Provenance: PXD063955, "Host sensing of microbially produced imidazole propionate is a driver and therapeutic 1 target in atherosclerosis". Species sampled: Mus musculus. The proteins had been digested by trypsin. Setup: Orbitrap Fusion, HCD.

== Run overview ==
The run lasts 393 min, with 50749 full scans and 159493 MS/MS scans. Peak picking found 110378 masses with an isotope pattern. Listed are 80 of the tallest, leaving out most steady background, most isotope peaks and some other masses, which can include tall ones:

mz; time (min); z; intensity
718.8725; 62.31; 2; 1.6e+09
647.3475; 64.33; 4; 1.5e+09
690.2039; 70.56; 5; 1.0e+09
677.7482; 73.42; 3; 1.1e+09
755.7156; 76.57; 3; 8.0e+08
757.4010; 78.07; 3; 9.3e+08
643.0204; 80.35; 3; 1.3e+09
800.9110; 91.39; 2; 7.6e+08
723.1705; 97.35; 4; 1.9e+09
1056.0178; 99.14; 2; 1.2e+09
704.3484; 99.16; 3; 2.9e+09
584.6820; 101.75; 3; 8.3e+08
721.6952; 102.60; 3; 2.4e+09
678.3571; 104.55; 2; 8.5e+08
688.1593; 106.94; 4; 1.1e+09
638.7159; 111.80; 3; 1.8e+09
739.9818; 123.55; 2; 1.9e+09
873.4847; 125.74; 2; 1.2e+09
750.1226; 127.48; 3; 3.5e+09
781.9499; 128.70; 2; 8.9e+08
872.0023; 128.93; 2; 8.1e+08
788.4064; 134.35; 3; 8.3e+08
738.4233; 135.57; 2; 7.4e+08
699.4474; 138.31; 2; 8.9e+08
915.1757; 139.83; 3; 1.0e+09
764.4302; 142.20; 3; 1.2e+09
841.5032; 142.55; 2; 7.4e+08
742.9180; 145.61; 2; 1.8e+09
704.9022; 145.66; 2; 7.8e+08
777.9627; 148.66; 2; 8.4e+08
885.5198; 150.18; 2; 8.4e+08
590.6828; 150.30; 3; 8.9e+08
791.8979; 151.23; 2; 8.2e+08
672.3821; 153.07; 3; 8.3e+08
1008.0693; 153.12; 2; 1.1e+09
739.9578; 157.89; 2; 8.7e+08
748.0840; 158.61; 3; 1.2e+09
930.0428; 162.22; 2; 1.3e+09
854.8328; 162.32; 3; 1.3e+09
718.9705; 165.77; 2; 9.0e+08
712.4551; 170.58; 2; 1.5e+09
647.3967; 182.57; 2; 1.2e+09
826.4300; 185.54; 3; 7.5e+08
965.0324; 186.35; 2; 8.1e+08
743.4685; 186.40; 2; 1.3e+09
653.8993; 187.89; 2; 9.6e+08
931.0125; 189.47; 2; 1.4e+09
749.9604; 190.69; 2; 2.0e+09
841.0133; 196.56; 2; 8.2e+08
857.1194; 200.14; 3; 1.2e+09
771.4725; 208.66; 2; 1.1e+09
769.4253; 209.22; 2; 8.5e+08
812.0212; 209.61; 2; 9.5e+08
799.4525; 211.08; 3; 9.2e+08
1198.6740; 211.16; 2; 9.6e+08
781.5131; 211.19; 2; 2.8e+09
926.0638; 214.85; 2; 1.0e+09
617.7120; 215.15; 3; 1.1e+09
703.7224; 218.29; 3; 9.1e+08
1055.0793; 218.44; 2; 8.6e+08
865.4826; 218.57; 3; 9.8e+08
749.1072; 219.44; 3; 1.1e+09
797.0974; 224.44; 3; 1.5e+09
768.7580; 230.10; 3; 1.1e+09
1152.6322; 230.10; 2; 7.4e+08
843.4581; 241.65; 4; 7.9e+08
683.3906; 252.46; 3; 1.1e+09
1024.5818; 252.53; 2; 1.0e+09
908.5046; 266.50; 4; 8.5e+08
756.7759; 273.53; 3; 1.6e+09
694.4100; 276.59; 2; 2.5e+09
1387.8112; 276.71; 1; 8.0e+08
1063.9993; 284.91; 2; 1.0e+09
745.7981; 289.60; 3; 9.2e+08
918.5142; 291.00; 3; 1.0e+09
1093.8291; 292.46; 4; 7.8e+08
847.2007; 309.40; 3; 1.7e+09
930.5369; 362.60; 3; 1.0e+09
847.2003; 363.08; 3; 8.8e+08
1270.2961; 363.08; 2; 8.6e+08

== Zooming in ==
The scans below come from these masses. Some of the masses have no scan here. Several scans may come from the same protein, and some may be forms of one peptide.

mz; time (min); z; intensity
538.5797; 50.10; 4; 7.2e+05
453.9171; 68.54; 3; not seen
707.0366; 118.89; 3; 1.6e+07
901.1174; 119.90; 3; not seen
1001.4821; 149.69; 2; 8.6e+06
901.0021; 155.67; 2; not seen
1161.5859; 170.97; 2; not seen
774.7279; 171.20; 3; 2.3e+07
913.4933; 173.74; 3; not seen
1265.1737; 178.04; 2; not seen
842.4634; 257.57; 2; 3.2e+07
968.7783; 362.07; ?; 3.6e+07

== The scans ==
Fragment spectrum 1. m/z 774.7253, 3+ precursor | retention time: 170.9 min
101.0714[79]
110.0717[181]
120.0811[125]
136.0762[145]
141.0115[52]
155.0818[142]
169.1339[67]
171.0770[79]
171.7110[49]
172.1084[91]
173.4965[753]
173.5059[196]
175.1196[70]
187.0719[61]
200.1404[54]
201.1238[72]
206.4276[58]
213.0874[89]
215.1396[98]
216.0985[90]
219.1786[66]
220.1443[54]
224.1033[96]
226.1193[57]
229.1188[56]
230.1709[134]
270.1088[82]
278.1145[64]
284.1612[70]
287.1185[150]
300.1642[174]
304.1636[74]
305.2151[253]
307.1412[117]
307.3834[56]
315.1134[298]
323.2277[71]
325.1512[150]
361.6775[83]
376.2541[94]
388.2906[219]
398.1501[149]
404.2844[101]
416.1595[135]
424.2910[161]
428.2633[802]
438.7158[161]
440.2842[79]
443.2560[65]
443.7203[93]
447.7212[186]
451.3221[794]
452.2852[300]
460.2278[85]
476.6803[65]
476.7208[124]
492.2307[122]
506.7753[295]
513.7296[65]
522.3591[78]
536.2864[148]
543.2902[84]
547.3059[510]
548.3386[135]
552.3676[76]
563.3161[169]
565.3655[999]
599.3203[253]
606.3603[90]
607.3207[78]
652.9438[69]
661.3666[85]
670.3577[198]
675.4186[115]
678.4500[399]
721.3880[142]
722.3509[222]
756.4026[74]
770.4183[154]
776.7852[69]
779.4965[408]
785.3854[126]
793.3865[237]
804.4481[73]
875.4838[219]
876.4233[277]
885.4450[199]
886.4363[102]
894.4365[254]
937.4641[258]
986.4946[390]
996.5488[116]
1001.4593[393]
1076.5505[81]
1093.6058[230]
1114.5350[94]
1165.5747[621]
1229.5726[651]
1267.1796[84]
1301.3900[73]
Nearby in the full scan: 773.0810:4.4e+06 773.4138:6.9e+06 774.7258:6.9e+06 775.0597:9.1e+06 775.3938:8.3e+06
Fragment ions:
y1 +K[TMTpro]: 451.3221
y2 +N: 565.3655
y3 +L: 678.4500
y4 +T: 779.4965
y6 +GC[Carbamidomethyl]: 996.5488
y7 +P: 1093.6058
y7^2: 547.3059
y9^2 +LD: 661.3666
b1 +[TMTpro]-F: 452.2852
b2 +M[Oxidation]: 599.3203
b3 +A: 670.3577
b4 +D: 785.3854
b5 +T: 886.4363
b6 +D: 1001.4593
b8 +LD: 1229.5726
y2-NH3: 548.3386
b3-CH4SO: 606.3603
b4-CH4SO: 721.3880
b6-CH4SO: 937.4641
b8-CH4SO: 1165.5747
a1: 424.2910
internal-DPG: 270.1088
internal-PGC[Carbamidomethyl]: 315.1134
internal-PGC[Carbamidomethyl]T: 416.1595
imm. F: 120.0811
whole tag: 305.2151
Proposed peptide: [TMTpro]-FM[Oxidation]ADTDLDPGC[Carbamidomethyl]TLNK[TMTpro]
Est. probability: 0.99

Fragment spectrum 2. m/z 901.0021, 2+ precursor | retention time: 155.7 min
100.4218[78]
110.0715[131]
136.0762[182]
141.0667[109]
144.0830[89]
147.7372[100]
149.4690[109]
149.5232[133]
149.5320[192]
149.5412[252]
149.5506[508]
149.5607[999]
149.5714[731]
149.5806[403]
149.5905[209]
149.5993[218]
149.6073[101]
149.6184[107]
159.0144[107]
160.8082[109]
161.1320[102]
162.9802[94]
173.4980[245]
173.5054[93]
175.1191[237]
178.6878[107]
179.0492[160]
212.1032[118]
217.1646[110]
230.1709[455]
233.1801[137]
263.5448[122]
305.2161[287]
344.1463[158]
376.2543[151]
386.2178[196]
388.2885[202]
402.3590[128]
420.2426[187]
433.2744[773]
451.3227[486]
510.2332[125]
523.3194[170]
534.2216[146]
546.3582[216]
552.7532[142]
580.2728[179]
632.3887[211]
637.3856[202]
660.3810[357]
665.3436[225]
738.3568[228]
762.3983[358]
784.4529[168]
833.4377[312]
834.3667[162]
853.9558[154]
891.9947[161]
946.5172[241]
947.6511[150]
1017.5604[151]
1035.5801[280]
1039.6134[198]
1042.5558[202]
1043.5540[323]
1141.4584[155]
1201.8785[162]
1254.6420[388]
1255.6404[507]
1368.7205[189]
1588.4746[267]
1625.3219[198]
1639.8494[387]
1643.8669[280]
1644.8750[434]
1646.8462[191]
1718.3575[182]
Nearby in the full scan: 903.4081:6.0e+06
Fragment ions:
y1 +K[TMTpro]: 451.3227
y3 +GE: 637.3856
y4 +F: 784.4529
y7 +AIA: 1039.6134
y10 +VDD: 1368.7205
b2 +[TMTpro]-GA: 433.2744
b5 +VDD: 762.3983
b6 +A: 833.4377
b7 +I: 946.5172
b8 +A: 1017.5604
precursor-H2O^2: 891.9947
whole tag: 305.2161
Proposed peptide: [TMTpro]-GAVDDAIAFGEK[TMTpro]
Est. probability: 0.99

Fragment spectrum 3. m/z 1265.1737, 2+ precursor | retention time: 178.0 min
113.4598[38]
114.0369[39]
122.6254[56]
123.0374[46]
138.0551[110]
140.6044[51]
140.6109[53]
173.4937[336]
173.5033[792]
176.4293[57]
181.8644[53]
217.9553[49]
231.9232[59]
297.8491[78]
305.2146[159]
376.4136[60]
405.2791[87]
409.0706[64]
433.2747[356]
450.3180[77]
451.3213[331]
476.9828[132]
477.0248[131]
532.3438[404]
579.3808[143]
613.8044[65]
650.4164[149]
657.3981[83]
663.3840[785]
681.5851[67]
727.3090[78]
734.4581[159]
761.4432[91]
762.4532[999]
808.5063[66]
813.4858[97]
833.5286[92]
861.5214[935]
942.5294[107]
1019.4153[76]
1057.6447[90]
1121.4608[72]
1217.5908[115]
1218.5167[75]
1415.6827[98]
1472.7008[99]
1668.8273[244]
Fragment ions:
y1 +K[TMTpro]: 451.3213
y2 +Q: 579.3808
y3 +A: 650.4164
y4 +Y: 813.4858
y5 +E: 942.5294
y7 +C[Carbamidomethyl]D: 1217.5908
y9 +PT: 1415.6827
y10 +G: 1472.7008
y12 +PV: 1668.8273
b1 +[TMTpro]-Q: 433.2747
b2 +V: 532.3438
b3 +M: 663.3840
b4 +V: 762.4532
b5 +V: 861.5214
b7 +PV: 1057.6447
a1: 405.2791
a4: 734.4581
a5: 833.5286
whole tag: 305.2146
Proposed peptide: [TMTpro]-QVMVVPVGPTC[Carbamidomethyl]DEYAQK[TMTpro]
Est. probability: 0.99

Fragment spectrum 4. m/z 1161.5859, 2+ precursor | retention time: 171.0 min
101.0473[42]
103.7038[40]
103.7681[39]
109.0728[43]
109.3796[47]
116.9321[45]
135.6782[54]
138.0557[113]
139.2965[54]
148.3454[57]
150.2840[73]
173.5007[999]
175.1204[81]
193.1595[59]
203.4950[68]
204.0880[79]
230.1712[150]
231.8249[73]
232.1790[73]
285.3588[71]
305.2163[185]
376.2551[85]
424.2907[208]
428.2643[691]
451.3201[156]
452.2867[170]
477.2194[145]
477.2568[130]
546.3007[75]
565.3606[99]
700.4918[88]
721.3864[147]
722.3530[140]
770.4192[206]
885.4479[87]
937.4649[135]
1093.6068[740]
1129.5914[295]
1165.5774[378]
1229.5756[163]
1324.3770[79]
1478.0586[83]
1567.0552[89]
Same neutral mass as scan 1, in a different charge state and at about the same time. The peaks in common include scan 1's b1, b8, y1, y2 and y7.
Fragment ions:
y1 +K[TMTpro]: 451.3201
y2 +N: 565.3606
y7: 1093.6068
b1 +[TMTpro]-F: 452.2867
b8: 1229.5756
b4-CH4SO: 721.3864
b6-CH4SO: 937.4649
b8-CH4SO: 1165.5774
a1: 424.2907
precursor-CH4SO^2: 1129.5914
whole tag: 305.2163
Proposed peptide: [TMTpro]-FM[Oxidation]ADTDLDPGC[Carbamidomethyl]TLNK[TMTpro]
Est. probability: 0.90

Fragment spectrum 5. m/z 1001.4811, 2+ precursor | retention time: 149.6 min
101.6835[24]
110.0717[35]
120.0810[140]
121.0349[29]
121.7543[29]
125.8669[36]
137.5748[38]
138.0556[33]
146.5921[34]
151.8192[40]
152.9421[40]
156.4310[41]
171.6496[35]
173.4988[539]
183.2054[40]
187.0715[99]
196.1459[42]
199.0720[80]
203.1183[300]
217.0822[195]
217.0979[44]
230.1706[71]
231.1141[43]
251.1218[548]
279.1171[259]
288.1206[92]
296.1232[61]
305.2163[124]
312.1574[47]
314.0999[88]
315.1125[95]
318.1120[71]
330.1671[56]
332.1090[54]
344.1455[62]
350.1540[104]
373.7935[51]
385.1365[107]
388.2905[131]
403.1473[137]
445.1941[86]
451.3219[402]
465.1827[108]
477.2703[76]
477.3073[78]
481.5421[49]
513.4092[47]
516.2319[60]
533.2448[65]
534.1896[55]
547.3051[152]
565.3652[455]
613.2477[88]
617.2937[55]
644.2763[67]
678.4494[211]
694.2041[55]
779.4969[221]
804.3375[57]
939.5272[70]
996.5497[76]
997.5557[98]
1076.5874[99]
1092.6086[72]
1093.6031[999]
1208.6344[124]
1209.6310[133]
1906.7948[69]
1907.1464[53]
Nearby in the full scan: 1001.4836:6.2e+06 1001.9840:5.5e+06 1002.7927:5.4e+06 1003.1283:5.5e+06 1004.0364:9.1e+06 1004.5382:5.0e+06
Relative to scan 1, this peptide measures about 320.21 Da lighter. The peaks in common include that scan's y1, y2, y3, y4, y6, y7 and y7^2. Shifted by that mass: that scan's b2 to 279.1171, b3 to 350.1540, b4 to 465.1827.
Fragment ions:
y1 +K[TMTpro]: 451.3219
y2 +N: 565.3652
y3 +L: 678.4494
y4 +T: 779.4969
y5 +C[Carbamidomethyl]: 939.5272
y6 +G: 996.5497
y7 +P: 1093.6031
y7^2: 547.3051
y8 +D: 1208.6344
b2 +FM: 279.1171
b3 +A: 350.1540
b4 +D: 465.1827
a2: 251.1218
internal-AD: 187.0715
internal-DT-H2O: 199.0720
internal-DT: 217.0822
internal-ADT: 288.1206
internal-TDL-H2O: 312.1574
internal-DTD-H2O: 314.0999
internal-PGC[Carbamidomethyl]: 315.1125
internal-MAD: 318.1120
internal-TDL: 330.1671
internal-DTD: 332.1090
internal-DLD: 344.1455
internal-ADTD: 403.1473
internal-DTDL: 445.1941
imm. F: 120.0810
whole tag: 305.2163
y8 iso1: 1209.6310
Proposed peptide: FMADTDLDPGC[Carbamidomethyl]TLNK[TMTpro]
Est. probability: 0.99

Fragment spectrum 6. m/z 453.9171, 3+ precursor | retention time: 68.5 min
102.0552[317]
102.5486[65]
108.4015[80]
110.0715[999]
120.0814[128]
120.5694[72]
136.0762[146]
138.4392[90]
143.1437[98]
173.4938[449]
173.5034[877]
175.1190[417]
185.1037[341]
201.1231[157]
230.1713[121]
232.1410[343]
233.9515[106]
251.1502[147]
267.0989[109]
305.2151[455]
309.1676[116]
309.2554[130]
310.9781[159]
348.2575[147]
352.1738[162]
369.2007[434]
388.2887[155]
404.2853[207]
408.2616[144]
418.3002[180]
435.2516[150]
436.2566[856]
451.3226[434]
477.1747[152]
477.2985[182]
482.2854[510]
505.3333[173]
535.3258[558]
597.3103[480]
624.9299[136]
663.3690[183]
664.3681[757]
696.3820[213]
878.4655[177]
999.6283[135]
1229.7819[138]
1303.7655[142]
Fragment ions:
y1 +R: 175.1190
y2 +G: 232.1410
y3 +H: 369.2007
y3^2: 185.1037
y4 +L: 482.2854
y5 +D: 597.3103
y6 +V: 696.3820
b1 +[TMTpro]-M: 436.2566
b2 +V: 535.3258
b3 +E: 664.3681
b5 +VD: 878.4655
y3-NH3: 352.1738
a1: 408.2616
internal-LH: 251.1502
imm. E: 102.0552
imm. H: 110.0715
whole tag: 305.2151
Proposed peptide: [TMTpro]-MVEVDLHGR
Est. probability: 0.99

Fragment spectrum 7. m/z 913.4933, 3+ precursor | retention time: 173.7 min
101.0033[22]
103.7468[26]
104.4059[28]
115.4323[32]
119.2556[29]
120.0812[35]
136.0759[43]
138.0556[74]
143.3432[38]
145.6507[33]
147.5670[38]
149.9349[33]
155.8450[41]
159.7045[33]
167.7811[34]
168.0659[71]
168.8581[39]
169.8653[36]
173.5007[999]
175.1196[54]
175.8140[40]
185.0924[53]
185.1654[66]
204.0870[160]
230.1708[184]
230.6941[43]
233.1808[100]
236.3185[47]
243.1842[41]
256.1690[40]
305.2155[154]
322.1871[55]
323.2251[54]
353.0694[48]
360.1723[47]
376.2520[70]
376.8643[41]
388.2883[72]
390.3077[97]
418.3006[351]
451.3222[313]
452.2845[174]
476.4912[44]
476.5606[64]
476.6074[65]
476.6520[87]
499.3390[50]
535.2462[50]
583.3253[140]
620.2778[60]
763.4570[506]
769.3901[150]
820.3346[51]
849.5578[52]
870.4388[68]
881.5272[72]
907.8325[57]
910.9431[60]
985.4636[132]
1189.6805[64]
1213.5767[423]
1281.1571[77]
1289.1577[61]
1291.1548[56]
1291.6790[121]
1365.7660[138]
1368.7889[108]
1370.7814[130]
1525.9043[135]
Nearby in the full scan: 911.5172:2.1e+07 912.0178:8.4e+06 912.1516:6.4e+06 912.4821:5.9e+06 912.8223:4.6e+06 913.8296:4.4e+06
Fragment ions:
y1 +K[TMTpro]: 451.3222
y3^2 +NK[TMTpro]: 499.3390
y8: 1525.9043
y8^2: 763.4570
b1 +[TMTpro]-F: 452.2845
b2 +M: 583.3253
b4 +AD: 769.3901
b5 +T: 870.4388
b6 +D: 985.4636
b8 +LD: 1213.5767
imm. F: 120.0812
whole tag: 305.2155
Proposed peptide: [TMTpro]-FMADTDLDPGC[Carbamidomethyl]TLNK[TMTpro]K[TMTpro]
Est. probability: 0.99

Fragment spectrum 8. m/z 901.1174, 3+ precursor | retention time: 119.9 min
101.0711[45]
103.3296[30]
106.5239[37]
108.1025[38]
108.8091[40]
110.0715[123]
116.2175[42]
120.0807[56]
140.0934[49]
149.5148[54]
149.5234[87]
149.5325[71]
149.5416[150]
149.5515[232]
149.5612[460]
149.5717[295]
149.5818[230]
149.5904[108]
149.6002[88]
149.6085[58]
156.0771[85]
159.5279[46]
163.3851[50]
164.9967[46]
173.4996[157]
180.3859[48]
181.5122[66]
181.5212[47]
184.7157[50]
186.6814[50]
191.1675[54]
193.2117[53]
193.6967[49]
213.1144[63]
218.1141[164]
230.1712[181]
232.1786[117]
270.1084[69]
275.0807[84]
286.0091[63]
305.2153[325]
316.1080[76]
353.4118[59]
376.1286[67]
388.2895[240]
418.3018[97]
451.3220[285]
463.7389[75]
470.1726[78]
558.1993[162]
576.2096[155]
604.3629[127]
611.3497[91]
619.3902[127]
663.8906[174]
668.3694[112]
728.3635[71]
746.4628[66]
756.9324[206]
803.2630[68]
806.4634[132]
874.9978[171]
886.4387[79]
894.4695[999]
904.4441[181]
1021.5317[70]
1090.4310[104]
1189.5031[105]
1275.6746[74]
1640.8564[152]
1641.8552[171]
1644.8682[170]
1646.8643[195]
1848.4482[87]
Fragment ions:
y1 +K[TMTpro]: 451.3220
y2 +C[Carbamidomethyl]: 611.3497
y5 +PGE: 894.4695
y6^2 +K[TMTpro]: 663.8906
y7^2 +W: 756.9324
y8^2 +V: 806.4634
y9^2 +H: 874.9978
b5: 576.2096
b9: 1090.4310
b10 +V: 1189.5031
b12^2 +WK[TMTpro]: 904.4441
b5-H2O: 558.1993
internal-C[Carbamidomethyl]NT: 376.1286
imm. H: 110.0715
imm. F: 120.0807
whole tag: 305.2153
Proposed peptide: [Acetyl]-SAC[Carbamidomethyl]NTFTEHVWK[TMTpro]PGEC[Carbamidomethyl]K[TMTpro]
Est. probability: 0.99

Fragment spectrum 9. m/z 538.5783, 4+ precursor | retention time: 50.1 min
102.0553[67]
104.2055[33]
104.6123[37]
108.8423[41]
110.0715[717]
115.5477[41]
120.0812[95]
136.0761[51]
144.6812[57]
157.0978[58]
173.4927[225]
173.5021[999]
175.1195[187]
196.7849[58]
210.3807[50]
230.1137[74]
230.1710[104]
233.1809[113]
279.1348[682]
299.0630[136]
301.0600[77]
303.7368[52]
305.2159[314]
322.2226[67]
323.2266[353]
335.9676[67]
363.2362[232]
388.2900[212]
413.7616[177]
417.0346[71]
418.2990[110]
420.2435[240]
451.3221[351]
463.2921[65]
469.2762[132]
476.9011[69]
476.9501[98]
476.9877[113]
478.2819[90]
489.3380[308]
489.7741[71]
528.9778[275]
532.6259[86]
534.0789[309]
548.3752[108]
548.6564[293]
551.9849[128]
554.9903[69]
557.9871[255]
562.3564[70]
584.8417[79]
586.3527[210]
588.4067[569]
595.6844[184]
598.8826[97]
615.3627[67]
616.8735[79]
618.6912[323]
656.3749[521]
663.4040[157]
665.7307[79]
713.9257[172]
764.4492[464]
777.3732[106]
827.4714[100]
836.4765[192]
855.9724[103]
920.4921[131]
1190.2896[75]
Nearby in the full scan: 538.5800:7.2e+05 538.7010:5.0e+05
Fragment ions:
y1 +K[TMTpro]: 451.3221
y4 +PES: 764.4492
y5^2 +K[TMTpro]: 598.8826
y6^2 +E: 663.4040
y7^2 +T: 713.9257
y9^3 +VH: 554.9903
b1 +[TMTpro]-I: 418.2990
b2 +A: 489.3380
b3 +V: 588.4067
b4^2 +H: 363.2362
b5^2 +T: 413.7616
b6^2 +E: 478.2819
b7^3 +K[TMTpro]: 463.2921
b6-H2O^2: 469.2762
precursor-H2O^4: 534.0789
imm. E: 102.0553
imm. H: 110.0715
whole tag: 305.2159
Proposed peptide: [TMTpro]-IAVHTEK[TMTpro]PESK[TMTpro]
Est. probability: 0.99

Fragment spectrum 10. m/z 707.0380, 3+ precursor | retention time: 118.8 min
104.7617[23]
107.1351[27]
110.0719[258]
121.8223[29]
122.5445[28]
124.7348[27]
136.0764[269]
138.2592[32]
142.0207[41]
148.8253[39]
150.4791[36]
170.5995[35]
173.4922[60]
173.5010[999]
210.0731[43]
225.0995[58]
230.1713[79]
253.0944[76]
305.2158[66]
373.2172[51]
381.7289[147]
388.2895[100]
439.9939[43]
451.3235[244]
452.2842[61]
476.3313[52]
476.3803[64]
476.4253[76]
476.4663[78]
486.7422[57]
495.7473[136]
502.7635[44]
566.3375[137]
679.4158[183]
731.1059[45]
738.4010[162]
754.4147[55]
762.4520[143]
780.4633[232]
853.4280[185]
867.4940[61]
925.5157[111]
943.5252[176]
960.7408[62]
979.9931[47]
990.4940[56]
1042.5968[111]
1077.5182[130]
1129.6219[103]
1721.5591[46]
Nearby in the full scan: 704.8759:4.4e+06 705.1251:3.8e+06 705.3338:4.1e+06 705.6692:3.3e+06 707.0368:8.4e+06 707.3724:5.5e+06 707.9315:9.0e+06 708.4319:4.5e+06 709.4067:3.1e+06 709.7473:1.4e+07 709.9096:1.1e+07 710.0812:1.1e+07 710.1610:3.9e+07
Fragment ions:
y1 +K[TMTpro]: 451.3235
y4 +GDD: 738.4010
y5 +D: 853.4280
y6 +H: 990.4940
y6^2: 495.7473
y7 +S: 1077.5182
b1 +[TMTpro]-F: 452.2842
b2 +N: 566.3375
b3 +L: 679.4158
b4 +T: 780.4633
b5 +Y: 943.5252
b6 +V: 1042.5968
b7 +S: 1129.6219
y6-H2O^2: 486.7422
b4-H2O: 762.4520
b5-H2O: 925.5157
internal-SH: 225.0995
internal-HD: 253.0944
imm. H: 110.0719
imm. Y: 136.0764
whole tag: 305.2158
Proposed peptide: [TMTpro]-FNLTYVSHDGDDK[TMTpro]
Est. probability: 0.99

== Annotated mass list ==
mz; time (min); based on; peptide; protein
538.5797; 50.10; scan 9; [TMTpro]-IAVHTEK[TMTpro]PESK[TMTpro]; Peak1
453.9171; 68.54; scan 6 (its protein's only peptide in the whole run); [TMTpro]-MVEVDLHGR; Brpf1 (rests on one peptide)
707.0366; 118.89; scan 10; [TMTpro]-FNLTYVSHDGDDK[TMTpro]; Tars1
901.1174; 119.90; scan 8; [Acetyl]-SAC[Carbamidomethyl]NTFTEHVWK[TMTpro]PGEC[Carbamidomethyl]K[TMTpro]; Peak1
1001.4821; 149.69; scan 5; FMADTDLDPGC[Carbamidomethyl]TLNK[TMTpro]; Tars1
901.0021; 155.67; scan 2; [TMTpro]-GAVDDAIAFGEK[TMTpro]; Peak1
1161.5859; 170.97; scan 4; [TMTpro]-FM[Oxidation]ADTDLDPGC[Carbamidomethyl]TLNK[TMTpro]; Tars1
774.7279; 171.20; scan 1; [TMTpro]-FM[Oxidation]ADTDLDPGC[Carbamidomethyl]TLNK[TMTpro]; Tars1
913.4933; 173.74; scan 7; [TMTpro]-FMADTDLDPGC[Carbamidomethyl]TLNK[TMTpro]K[TMTpro]; Tars1
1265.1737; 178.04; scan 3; [TMTpro]-QVMVVPVGPTC[Carbamidomethyl]DEYAQK[TMTpro]; Tars1
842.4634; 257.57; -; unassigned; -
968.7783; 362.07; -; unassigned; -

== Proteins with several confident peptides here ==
- Scans 1, 3, 4, 5, 7 and 10: 4 peptides of Threonine--tRNA ligase 1, cytoplasmic (Tars1, Q9D0R2). These scans cover residues 570-582, 619-635 and 645-660 of its 722 residues.
- Scans 2, 8 and 9: 3 peptides of Inactive tyrosine-protein kinase PEAK1 (Peak1, Q69Z38). These scans cover residues 2-18, 429-439 and 1118-1129 of its 1735 residues.